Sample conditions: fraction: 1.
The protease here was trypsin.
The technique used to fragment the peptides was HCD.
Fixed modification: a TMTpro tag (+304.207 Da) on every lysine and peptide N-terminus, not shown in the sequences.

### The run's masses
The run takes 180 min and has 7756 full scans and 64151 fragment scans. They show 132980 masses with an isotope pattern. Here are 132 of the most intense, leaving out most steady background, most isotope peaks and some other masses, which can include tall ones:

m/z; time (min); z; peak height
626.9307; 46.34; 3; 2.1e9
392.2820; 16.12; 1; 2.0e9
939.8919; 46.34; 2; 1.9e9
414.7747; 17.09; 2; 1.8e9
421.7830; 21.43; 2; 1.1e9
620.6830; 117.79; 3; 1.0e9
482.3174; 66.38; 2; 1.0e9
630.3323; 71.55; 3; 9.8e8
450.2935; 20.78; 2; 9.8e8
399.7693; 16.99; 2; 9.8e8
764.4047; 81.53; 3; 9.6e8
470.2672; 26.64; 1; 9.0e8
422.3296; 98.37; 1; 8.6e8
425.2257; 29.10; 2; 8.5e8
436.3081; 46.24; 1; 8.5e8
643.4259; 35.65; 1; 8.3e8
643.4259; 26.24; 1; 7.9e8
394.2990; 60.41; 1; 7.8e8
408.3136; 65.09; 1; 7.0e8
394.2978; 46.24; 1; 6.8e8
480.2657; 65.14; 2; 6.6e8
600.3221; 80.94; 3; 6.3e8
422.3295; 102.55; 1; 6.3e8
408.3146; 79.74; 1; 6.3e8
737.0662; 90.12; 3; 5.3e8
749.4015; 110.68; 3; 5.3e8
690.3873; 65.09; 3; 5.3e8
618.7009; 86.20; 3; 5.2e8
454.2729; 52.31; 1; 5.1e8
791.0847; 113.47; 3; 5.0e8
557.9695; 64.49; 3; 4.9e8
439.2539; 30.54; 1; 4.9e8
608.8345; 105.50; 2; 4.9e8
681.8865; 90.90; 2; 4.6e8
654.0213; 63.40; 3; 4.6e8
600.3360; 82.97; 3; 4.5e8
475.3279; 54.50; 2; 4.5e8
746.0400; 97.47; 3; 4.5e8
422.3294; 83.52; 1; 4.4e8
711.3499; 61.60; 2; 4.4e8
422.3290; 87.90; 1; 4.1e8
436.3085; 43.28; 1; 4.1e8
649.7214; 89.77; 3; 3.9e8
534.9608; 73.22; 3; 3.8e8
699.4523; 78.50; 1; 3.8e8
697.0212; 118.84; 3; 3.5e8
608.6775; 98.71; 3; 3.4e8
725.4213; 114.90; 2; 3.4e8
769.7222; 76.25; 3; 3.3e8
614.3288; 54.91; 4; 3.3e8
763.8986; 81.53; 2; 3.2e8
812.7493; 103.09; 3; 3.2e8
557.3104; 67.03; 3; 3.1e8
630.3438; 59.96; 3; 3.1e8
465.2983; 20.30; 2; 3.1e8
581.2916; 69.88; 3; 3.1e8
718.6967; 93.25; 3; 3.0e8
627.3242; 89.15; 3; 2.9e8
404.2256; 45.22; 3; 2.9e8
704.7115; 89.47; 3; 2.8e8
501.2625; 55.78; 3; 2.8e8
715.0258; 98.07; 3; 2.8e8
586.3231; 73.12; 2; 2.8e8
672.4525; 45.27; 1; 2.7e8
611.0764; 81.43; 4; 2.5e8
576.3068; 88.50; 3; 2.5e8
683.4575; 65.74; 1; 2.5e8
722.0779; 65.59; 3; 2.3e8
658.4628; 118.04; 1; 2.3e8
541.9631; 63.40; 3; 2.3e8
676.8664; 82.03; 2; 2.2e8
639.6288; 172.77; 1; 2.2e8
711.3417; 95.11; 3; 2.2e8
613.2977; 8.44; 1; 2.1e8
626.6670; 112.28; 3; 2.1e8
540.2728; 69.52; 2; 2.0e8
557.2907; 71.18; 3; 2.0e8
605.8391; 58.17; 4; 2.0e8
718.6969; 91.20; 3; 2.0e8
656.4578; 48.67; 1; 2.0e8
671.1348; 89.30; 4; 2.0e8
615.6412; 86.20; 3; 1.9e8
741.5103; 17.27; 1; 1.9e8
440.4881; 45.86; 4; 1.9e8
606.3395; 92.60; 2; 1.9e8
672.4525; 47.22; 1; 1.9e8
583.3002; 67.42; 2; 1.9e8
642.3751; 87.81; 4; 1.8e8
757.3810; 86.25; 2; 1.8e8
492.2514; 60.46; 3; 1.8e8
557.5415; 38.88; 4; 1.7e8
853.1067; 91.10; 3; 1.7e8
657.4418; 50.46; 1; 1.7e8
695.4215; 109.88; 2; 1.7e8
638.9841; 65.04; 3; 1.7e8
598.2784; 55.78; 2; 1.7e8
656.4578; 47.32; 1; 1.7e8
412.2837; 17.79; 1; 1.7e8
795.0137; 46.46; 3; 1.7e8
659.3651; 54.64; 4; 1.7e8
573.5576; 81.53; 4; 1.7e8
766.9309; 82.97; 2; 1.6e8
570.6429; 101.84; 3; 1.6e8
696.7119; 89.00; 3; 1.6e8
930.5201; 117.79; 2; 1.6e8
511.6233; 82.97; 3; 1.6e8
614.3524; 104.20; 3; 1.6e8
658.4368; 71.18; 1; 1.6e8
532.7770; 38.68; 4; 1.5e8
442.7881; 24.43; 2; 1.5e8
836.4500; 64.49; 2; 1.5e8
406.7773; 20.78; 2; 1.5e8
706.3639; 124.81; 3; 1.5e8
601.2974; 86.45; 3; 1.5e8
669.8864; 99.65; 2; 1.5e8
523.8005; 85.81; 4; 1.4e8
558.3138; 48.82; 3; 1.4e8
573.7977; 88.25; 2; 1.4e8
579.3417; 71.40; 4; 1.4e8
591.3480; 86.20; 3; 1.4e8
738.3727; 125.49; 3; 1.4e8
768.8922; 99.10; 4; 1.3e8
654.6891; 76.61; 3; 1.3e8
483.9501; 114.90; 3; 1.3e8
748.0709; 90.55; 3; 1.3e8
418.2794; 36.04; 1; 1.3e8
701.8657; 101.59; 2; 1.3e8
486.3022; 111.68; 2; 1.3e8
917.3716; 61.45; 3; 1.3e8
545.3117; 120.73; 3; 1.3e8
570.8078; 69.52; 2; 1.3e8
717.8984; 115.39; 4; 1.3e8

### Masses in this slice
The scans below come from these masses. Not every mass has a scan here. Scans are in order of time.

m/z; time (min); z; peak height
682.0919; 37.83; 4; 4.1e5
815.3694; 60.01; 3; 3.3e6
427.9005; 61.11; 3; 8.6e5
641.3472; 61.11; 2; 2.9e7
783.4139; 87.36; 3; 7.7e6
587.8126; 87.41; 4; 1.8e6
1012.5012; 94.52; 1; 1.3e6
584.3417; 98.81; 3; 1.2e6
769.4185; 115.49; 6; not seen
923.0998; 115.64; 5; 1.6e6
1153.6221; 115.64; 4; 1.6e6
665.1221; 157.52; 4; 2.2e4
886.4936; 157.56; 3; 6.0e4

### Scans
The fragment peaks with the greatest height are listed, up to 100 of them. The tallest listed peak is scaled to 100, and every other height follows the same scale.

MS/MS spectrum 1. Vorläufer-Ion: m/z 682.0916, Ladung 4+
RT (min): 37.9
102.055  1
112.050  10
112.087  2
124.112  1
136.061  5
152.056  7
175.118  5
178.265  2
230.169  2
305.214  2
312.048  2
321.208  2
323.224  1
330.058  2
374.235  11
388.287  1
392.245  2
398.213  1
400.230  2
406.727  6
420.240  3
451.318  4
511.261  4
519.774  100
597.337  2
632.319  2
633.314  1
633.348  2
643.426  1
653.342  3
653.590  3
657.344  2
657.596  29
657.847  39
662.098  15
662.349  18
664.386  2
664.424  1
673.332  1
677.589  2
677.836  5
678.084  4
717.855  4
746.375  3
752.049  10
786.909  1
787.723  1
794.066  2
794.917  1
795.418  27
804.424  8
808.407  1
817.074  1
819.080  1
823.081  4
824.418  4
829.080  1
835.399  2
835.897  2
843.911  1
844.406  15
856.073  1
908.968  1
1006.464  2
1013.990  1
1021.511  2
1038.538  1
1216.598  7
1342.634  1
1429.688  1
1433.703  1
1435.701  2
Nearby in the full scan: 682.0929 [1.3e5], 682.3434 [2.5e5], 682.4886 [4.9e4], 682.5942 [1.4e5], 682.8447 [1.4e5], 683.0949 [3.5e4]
Labelled peaks:
mz,ion
175.118,y1 +R
400.230,y3 +PQ
406.727,y6++ +QQR
1038.538,y8 +PE
519.774,y8++
717.855,y12++
752.049,y19+++
844.406,b12++
795.418,y6-NH3
398.213,y6-NH3++
1021.511,y8-NH3
511.261,y8-NH3++
1013.990,y17-NH3++
597.337,b8-H3PO4++
835.399,b12-H2O++
835.897,b12-NH3++
657.596,prec-H3PO4++++
677.589,prec-H2O++++
677.836,prec-NH3++++
102.055,imm. E
112.087,imm. R-NH3
305.214,tag ion
657.847,prec-H3PO4++++ isotope
678.084,prec-NH3++++ isotope
Sequences that fit:
- S(ph)PITTNHRPSPDPEQQRPQR - doubtful, 30%
- SPIT(ph)TNHRPSPDPEQQRPQR - doubtful, 25%
- SPITT(ph)NHRPSPDPEQQRPQR - doubtful, 25%
- another sequence or form - doubtful, 20%
The fragments leave the site open.

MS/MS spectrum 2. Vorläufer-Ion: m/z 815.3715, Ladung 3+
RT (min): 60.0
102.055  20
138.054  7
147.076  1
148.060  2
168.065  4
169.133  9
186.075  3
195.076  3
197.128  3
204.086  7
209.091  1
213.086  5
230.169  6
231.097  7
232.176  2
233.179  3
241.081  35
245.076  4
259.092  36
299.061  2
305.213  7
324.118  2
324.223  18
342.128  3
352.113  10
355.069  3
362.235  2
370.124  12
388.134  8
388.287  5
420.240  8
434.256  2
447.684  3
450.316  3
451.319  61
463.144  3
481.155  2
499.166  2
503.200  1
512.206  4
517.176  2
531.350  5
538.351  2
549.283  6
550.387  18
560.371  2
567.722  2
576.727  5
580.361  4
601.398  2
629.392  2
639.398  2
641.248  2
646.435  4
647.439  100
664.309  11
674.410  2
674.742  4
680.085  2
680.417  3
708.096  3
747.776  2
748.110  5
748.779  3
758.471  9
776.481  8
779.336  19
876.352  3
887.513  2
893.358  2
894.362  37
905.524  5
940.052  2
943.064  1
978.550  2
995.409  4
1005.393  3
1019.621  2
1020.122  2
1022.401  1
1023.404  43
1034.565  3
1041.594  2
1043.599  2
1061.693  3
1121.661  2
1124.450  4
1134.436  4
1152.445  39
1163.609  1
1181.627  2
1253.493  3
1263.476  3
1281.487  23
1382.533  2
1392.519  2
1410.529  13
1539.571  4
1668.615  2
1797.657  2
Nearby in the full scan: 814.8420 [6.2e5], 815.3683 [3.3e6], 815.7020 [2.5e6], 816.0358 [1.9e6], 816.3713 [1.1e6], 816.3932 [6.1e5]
Labelled peaks:
mz,ion
451.319,y1 +K
550.387,y2 +V
647.439,y3 +P
324.223,y3++
776.481,y4 +E
905.524,y5 +E
1034.565,y6 +E
1163.609,y7 +E
420.240,b1 +D
549.283,b2 +E
664.309,b3 +D
779.336,b4 +D
894.362,b5 +D
1023.404,b6 +E
1152.445,b7 +E
1281.487,b8 +E
1410.529,b9 +E
1539.571,b10 +E
1668.615,b11 +E
1797.657,b12 +E
758.471,y4-H2O
887.513,y5-H2O
876.352,b5-H2O
1005.393,b6-H2O
1134.436,b7-H2O
1263.476,b8-H2O
1392.519,b9-H2O
995.409,a6
1124.450,a7
1253.493,a8
1382.533,a9
169.133,internal PV-CO
197.128,internal PV
231.097,internal EE-CO
241.081,internal EE-H2O
245.076,internal ED
259.092,internal EE
370.124,internal EEE-H2O
388.134,internal EEE
517.176,internal EEEE
102.055,imm. E
305.213,tag ion
Sequences that fit:
- DEDDDEEEEEEEPVK - confident, 99%

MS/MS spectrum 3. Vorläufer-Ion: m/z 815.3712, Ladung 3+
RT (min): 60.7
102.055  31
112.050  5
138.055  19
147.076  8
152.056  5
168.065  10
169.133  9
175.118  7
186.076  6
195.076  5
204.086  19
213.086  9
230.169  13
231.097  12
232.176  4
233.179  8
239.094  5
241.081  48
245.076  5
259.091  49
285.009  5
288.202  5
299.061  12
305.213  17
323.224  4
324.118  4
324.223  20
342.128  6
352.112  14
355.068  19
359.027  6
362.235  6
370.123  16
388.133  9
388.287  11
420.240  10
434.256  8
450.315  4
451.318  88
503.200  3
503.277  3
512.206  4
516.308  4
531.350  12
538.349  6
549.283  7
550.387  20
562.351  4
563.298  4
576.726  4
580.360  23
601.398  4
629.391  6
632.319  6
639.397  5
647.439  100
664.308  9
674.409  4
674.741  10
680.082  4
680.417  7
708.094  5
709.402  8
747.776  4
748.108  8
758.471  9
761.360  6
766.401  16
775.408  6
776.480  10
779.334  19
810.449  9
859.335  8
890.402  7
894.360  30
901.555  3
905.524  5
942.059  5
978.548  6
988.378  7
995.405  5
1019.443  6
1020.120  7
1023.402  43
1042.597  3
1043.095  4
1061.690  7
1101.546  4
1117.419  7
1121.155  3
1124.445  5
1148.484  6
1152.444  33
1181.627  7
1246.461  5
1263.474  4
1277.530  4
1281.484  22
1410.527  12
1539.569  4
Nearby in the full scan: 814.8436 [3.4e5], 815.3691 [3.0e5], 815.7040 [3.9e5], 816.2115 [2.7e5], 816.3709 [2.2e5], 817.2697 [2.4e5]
Same precursor as scan 2. The peaks in common include that scan's b9, b10, y1, y2, y3, y3++, y4 and y5.
Labelled peaks:
mz,ion
451.318,y1 +K
550.387,y2 +V
647.439,y3 +P
324.223,y3++
776.480,y4 +E
905.524,y5 +E
420.240,b1 +D
549.283,b2 +E
664.308,b3 +D
779.334,b4 +D
894.360,b5 +D
1023.402,b6 +E
1152.444,b7 +E
1281.484,b8 +E
1410.527,b9 +E
1539.569,b10 +E
758.471,y4-H2O
1263.474,b8-H2O
995.405,a6
1124.445,a7
370.123,internal EEE-H2O
388.133,internal EEE
102.055,imm. E
305.213,tag ion
Sequences that fit:
- DEDDDEEEEEEEPVK - confident, 99%

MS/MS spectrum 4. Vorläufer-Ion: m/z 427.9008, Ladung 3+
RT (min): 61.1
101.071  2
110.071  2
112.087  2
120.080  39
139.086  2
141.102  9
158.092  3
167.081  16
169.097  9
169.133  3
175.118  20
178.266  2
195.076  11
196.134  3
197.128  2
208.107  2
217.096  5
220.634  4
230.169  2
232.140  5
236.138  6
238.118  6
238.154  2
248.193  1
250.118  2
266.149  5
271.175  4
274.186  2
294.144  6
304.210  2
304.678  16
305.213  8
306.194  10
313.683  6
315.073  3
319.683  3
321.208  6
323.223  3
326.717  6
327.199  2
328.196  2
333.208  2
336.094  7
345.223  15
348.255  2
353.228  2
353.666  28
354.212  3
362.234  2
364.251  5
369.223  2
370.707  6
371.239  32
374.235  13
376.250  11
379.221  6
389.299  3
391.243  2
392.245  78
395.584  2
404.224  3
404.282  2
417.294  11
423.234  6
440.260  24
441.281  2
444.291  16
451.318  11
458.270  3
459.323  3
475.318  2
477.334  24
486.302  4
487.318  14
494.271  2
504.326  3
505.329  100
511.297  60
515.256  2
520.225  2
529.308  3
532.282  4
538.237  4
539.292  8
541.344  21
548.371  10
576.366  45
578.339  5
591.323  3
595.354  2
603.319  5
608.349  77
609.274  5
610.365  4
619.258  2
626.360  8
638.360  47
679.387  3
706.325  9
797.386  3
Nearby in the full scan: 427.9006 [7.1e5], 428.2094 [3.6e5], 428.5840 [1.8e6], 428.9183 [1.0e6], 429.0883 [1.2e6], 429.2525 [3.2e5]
Labelled peaks:
mz,ion
175.118,y1 +R
274.186,y2 +V
371.239,y3 +P
538.237,y4 +S(ph)
609.274,y5 +A
706.325,y6 +P
353.666,y6++
392.245,b1 +S
505.329,b2 +L
576.366,b3 +A
158.092,y1-NH3
353.228,y3-H2O
354.212,y3-NH3
440.260,y4-H3PO4
520.225,y4-H2O
220.634,y4-H3PO4++
511.297,y5-H3PO4
608.349,y6-H3PO4
304.678,y6-H3PO4++
679.387,y7-H3PO4
487.318,b2-H2O
364.251,a1
477.334,a2
548.371,a3
141.102,internal AP-CO
169.097,internal AP
169.133,internal PV-CO
197.128,internal PV
336.094,internal PAS(ph)
112.087,imm. R-NH3
305.213,tag ion
Sequences that fit:
- SLAPAS(ph)PVR - confident, 99%

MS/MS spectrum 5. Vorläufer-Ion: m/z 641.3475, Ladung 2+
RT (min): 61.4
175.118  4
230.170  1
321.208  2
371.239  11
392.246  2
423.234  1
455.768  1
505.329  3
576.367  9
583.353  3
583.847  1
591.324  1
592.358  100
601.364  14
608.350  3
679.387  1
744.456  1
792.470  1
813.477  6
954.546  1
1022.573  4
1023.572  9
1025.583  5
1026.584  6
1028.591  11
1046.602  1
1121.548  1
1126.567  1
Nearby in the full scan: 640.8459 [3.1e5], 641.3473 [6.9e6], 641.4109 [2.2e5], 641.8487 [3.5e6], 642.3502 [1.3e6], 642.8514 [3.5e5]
Same neutral mass as scan 4, at another charge and at about the same time. The peaks in common include that scan's b1, b2, b3, y1 and y3.
Labelled peaks:
mz,ion
175.118,y1 +R
371.239,y3 +PV
392.246,b1 +S
505.329,b2 +L
576.367,b3 +A
744.456,b5 +PA
608.350,y6-H3PO4
679.387,y7-H3PO4
792.470,y8-H3PO4
813.477,b6-H3PO4
592.358,prec-H3PO4++
Sequences that fit:
- SLAPAS(ph)PVR - confident, 99%

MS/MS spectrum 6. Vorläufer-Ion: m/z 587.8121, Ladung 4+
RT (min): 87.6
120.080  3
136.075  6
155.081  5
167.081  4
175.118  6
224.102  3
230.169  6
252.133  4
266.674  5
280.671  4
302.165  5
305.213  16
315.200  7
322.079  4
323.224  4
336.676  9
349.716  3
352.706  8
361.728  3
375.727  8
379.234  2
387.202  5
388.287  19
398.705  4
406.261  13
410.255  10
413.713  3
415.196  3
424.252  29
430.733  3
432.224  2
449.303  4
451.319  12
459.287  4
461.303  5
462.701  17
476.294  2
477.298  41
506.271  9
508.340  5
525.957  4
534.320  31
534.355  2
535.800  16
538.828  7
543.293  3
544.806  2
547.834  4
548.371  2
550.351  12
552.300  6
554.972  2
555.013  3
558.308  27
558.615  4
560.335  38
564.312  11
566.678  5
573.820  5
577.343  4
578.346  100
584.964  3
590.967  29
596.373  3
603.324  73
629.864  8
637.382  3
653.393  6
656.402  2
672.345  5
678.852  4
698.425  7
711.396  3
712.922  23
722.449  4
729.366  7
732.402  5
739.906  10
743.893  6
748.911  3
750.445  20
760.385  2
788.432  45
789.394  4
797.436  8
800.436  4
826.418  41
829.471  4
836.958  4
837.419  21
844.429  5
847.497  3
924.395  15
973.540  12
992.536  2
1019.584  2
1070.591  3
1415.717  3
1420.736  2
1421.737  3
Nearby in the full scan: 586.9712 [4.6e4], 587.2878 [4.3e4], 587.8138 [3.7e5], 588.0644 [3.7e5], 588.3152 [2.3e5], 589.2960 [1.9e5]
Labelled peaks:
mz,ion
175.118,y1 +R
506.271,y4 +PSF
603.324,y5 +P
302.165,y5++
924.395,y8 +PGS(ph)
462.701,y8++
678.852,y9++ +K
760.385,y10++ +Y
837.419,y12++ +PG
558.615,y12+++
590.967,y13+++ +P
406.261,b1 +T
477.298,b2 +A
578.346,b3 +T
829.471,b6 +PPG
992.536,b7 +Y
712.922,b8++ +K
672.345,y6-H3PO4
336.676,y6-H3PO4++
729.366,y7-H3PO4
826.418,y8-H3PO4
413.713,y8-H3PO4++
629.864,y9-H3PO4++
711.396,y10-H3PO4++
739.906,y11-H3PO4++
788.432,y12-H3PO4++
836.958,y13-H3PO4++
459.287,b2-H2O
560.335,b3-H2O
449.303,a2
550.351,a3
155.081,internal PG
252.133,internal PPG
322.079,internal PGS(ph)
415.196,internal PPGY
596.373,internal YK
653.393,internal GYK
750.445,internal PGYK
847.497,internal PPGYK
120.080,imm. F
136.075,imm. Y
305.213,tag ion
Sequences that fit:
- TATPPGYKPGS(ph)PPSFR - confident, 99%

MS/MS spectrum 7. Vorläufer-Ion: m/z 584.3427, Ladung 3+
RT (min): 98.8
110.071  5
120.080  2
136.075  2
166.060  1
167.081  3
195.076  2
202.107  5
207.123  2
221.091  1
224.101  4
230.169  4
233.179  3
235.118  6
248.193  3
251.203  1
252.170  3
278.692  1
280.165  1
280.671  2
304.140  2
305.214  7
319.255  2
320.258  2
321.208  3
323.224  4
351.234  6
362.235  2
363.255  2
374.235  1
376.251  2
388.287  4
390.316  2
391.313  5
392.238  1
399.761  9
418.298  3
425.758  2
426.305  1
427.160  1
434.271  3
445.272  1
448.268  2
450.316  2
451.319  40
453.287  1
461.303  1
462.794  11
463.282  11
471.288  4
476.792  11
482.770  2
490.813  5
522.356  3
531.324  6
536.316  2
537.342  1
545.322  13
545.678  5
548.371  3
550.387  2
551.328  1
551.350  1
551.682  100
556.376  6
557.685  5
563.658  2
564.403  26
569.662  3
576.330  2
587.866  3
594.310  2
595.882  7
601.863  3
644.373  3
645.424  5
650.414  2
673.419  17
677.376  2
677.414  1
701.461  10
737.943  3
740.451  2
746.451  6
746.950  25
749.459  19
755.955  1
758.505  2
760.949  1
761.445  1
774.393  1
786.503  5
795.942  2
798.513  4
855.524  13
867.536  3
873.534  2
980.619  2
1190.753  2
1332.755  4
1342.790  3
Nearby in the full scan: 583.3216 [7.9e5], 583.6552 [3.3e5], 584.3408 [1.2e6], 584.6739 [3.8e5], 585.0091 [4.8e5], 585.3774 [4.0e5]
Labelled peaks:
mz,ion
451.319,y1 +K
564.403,y2 +I
701.461,y3 +H
351.234,y3++
798.513,y4 +P
399.761,y4++
362.235,b1 +G
463.282,b2 +T
673.419,b4 +PL
786.503,b5 +I
594.310,b8++ +S(ph)PH
867.536,y5-H3PO4
434.271,y5-H3PO4++
980.619,y6-H3PO4
490.813,y6-H3PO4++
1190.753,y8-H3PO4
595.882,y8-H3PO4++
445.272,b2-H2O
855.524,b6-H3PO4
545.322,b8-H3PO4++
601.863,b9-H3PO4++
645.424,a4
758.505,a5
551.682,prec-H3PO4+++
207.123,internal PH-CO
235.118,internal PH
110.071,imm. H
305.214,tag ion
Sequences that fit:
- GTPLIS(ph)PHIK - confident, 99%

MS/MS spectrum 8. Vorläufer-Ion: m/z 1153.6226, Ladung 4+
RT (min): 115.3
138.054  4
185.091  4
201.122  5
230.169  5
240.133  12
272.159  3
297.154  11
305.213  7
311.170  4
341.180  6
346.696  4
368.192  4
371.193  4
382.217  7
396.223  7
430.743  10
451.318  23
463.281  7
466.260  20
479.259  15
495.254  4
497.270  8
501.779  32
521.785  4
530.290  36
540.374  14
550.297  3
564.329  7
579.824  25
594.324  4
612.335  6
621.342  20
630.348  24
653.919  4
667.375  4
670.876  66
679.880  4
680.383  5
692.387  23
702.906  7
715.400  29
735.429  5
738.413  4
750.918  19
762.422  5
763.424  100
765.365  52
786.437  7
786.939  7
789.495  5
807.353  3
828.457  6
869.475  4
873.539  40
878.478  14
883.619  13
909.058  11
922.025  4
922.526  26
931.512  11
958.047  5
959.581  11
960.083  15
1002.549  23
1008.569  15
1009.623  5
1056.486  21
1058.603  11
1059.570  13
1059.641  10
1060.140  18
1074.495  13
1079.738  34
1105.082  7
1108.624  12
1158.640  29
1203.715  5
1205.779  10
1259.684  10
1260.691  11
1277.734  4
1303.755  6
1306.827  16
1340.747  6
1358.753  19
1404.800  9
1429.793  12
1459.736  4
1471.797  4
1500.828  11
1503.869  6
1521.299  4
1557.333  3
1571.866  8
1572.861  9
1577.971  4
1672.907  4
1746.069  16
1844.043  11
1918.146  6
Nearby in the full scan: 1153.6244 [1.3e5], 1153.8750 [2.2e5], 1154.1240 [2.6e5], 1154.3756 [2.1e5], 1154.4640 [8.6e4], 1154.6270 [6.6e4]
Labelled peaks:
mz,ion
451.318,y1 +K
883.619,y2 +K
1079.738,y4 +PV
540.374,y4++
1303.755,y6 +GS(ph)
1404.800,y7 +T
702.906,y7++
1503.869,y8 +V
1844.043,y12
922.526,y12++
958.047,y13++ +A
1008.569,y14++ +T
1108.624,y16++ +TV
463.281,b2 +SA
564.329,b3 +T
692.387,b4 +Q
763.424,b5 +A
931.512,b7 +PA
1002.549,b8 +A
1059.570,b9 +G
1158.640,b10 +V
1259.684,b11 +T
1358.753,b12 +V
1429.793,b13 +A
1500.828,b14 +A
1571.866,b15 +A
1672.907,b16 +T
1205.779,y6-H3PO4
1306.827,y7-H3PO4
653.919,y7-H3PO4++
1577.971,y10-H3PO4
789.495,y10-H3PO4++
1746.069,y12-H3PO4
873.539,y12-H3PO4++
909.058,y13-H3PO4++
1918.146,y14-H3PO4
959.581,y14-H3PO4++
1059.641,y16-H3PO4++
1340.747,b12-H2O
735.429,a5
201.122,internal VT
240.133,internal APA
272.159,internal TVA
297.154,internal QAP
311.170,internal APAA
341.180,internal TAPA
368.192,internal QAPA
396.223,internal PAAGV
497.270,internal PAAGVT
305.213,tag ion
960.083,y14-H3PO4++ isotope
1060.140,y16-H3PO4++ isotope
1260.691,b11 isotope
1572.861,b15 isotope
Sequences that fit:
- SATQAPAAGVTVAAATTSTM(ox)STVTVTAPATAVTGS(ph)PVKK - confident, 98%

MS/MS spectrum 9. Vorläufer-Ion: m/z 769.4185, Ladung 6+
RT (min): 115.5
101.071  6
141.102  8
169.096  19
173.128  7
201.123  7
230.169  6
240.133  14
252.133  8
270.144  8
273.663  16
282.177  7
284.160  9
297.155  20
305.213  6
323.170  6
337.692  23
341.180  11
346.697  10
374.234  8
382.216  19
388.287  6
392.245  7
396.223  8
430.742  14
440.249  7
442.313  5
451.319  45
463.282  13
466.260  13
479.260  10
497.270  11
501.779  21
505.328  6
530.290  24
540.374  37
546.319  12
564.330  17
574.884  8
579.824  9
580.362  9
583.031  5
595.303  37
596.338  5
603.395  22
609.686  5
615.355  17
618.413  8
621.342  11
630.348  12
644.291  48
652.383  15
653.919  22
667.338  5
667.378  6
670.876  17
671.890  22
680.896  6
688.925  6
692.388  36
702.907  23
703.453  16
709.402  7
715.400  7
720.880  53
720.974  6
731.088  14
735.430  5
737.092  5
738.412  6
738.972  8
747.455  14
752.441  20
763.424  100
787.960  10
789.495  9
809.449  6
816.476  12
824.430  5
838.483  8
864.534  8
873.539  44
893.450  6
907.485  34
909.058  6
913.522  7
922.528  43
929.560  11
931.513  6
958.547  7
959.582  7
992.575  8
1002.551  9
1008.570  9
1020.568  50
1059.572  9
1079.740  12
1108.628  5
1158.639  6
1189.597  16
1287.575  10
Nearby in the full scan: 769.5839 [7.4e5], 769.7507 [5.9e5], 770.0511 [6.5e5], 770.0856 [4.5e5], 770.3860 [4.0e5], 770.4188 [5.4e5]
The same neutral mass as scan 8, at another charge and at about the same time. Shared peaks include scan 8's b10, y1, y4, y4++, y7++, y12++, y14++ and y16++.
Labelled peaks:
mz,ion
451.319,y1 +K
442.313,y2++ +K
1079.740,y4 +PV
540.374,y4++
652.383,y6++ +GS(ph)
702.907,y7++ +T
752.441,y8++ +V
787.960,y9++ +A
838.483,y10++ +T
922.528,y12++ +PA
615.355,y12+++
1008.570,y14++ +TA
1108.628,y16++ +TV
392.245,b1 +S
463.282,b2 +A
564.330,b3 +T
692.388,b4 +Q
763.424,b5 +A
931.513,b7 +PA
1002.551,b8 +A
1059.572,b9 +G
1158.639,b10 +V
574.884,y5-H3PO4++
603.395,y6-H3PO4++
653.919,y7-H3PO4++
703.453,y8-H3PO4++
738.972,y9-H3PO4++
789.495,y10-H3PO4++
873.539,y12-H3PO4++
909.058,y13-H3PO4++
959.582,y14-H3PO4++
546.319,b3-H2O
735.430,a5
141.102,internal AP-CO
169.096,internal AP
173.128,internal VT-CO
201.123,internal VT
240.133,internal APA
252.133,internal TAP-H2O
270.144,internal TAP
297.155,internal QAP
341.180,internal TAPA
396.223,internal PAAGV
440.249,internal PATAV
497.270,internal PAAGVT
101.071,imm. Q
305.213,tag ion
Sequences that fit:
- SATQAPAAGVTVAAATTSTM(ox)STVTVTAPATAVTGS(ph)PVKK - confident, 98%

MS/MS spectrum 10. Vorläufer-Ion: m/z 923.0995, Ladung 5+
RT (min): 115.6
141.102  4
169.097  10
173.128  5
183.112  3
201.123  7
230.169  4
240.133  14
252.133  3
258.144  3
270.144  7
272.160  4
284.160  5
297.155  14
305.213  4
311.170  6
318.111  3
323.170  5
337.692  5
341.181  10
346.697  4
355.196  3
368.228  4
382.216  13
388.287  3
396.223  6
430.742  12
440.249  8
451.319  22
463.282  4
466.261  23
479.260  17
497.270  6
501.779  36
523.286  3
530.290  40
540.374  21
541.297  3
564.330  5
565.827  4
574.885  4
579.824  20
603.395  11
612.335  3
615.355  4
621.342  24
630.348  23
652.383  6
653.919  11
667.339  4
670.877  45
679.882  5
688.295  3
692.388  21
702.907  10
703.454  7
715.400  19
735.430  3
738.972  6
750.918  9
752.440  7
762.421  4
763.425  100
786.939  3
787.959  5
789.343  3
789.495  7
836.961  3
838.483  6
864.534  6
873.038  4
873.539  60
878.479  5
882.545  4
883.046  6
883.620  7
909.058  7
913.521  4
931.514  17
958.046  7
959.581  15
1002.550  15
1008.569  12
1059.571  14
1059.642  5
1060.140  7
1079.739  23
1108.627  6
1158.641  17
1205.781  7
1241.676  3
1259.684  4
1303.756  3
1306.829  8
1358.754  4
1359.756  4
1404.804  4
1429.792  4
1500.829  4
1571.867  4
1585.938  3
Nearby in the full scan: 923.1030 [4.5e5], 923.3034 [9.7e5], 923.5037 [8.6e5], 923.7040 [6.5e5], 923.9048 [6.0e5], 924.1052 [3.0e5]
The same neutral mass as scan 8, in a different charge state and at about the same time. The peaks in common include that scan's y4, y4++, y6, y7, y7++, y13++, y14++ and y16++.
Labelled peaks:
mz,ion
451.319,y1 +K
883.620,y2 +K
1079.739,y4 +PV
540.374,y4++
1303.756,y6 +GS(ph)
652.383,y6++
1404.804,y7 +T
702.907,y7++
752.440,y8++ +V
787.959,y9++ +A
838.483,y10++ +T
615.355,y12+++ +PA
958.046,y13++ +A
1008.569,y14++ +T
1108.627,y16++ +TV
463.282,b2 +SA
564.330,b3 +T
692.388,b4 +Q
763.425,b5 +A
931.514,b7 +PA
1002.550,b8 +A
1059.571,b9 +G
1158.641,b10 +V
1259.684,b11 +T
1358.754,b12 +V
1429.792,b13 +A
1500.829,b14 +A
1571.867,b15 +A
574.885,y5-H3PO4++
1205.781,y6-H3PO4
603.395,y6-H3PO4++
1306.829,y7-H3PO4
653.919,y7-H3PO4++
703.454,y8-H3PO4++
738.972,y9-H3PO4++
789.495,y10-H3PO4++
873.539,y12-H3PO4++
909.058,y13-H3PO4++
959.581,y14-H3PO4++
1059.642,y16-H3PO4++
1241.676,b11-H2O
735.430,a5
141.102,internal AP-CO
169.097,internal AP
173.128,internal VT-CO
183.112,internal VT-H2O
201.123,internal VT
240.133,internal APA
252.133,internal TAP-H2O
258.144,internal GVT
270.144,internal TAP
272.160,internal TVA
297.155,internal QAP
311.170,internal APAA
341.181,internal TAPA
396.223,internal PAAGV
440.249,internal PATAV
497.270,internal PAAGVT
541.297,internal PATAVT
305.213,tag ion
1060.140,y16-H3PO4++ isotope
1359.756,b12 isotope
Sequences that fit:
- SATQAPAAGVTVAAATTSTM(ox)STVTVTAPATAVTGS(ph)PVKK - confident, 99%

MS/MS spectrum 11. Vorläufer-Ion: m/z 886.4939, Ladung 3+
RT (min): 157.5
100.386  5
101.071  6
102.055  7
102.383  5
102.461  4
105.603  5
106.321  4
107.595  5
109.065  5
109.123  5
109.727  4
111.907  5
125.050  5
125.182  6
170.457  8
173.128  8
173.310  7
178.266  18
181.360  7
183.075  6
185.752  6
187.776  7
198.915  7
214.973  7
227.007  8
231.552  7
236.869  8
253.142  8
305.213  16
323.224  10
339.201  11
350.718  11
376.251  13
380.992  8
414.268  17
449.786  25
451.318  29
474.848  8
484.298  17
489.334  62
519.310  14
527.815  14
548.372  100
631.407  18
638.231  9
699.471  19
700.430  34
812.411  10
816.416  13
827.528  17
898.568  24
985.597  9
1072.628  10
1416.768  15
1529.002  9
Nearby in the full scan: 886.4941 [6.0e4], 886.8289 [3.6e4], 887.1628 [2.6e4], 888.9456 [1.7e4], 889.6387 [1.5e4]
Labelled peaks:
mz,ion
451.318,y1 +K
548.372,y2 +P
816.416,y4 +ST(ph)
376.251,b1 +A
489.334,b2 +I
699.471,b4 +PL
827.528,b5 +Q
898.568,b6 +A
985.597,b7 +S
1072.628,b8 +S
631.407,y3-H3PO4
339.201,internal PLQ
101.071,imm. Q
305.213,tag ion
Sequences that fit:
- AIPLQASSLDDISLLST(ph)PK - fairly confident, 90%
- AIPLQASSLDDISLLS(ph)TPK - doubtful, 5%
The fragments leave the site open.

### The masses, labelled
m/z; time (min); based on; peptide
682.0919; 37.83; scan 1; S(ph)PITTNHRPSPDPEQQRPQR (site uncertain)
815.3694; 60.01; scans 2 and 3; DEDDDEEEEEEEPVK
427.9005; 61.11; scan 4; SLAPAS(ph)PVR
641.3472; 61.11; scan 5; SLAPAS(ph)PVR
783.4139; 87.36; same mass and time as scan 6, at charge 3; TATPPGYKPGS(ph)PPSFR
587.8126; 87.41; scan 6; TATPPGYKPGS(ph)PPSFR
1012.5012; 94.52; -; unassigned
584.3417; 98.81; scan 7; GTPLIS(ph)PHIK
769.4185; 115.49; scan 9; SATQAPAAGVTVAAATTSTM(ox)STVTVTAPATAVTGS(ph)PVKK
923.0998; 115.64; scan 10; SATQAPAAGVTVAAATTSTM(ox)STVTVTAPATAVTGS(ph)PVKK
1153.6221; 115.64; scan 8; SATQAPAAGVTVAAATTSTM(ox)STVTVTAPATAVTGS(ph)PVKK
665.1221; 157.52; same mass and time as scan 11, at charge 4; AIPLQASSLDDISLLST(ph)PK (site uncertain)
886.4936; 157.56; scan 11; AIPLQASSLDDISLLST(ph)PK (site uncertain)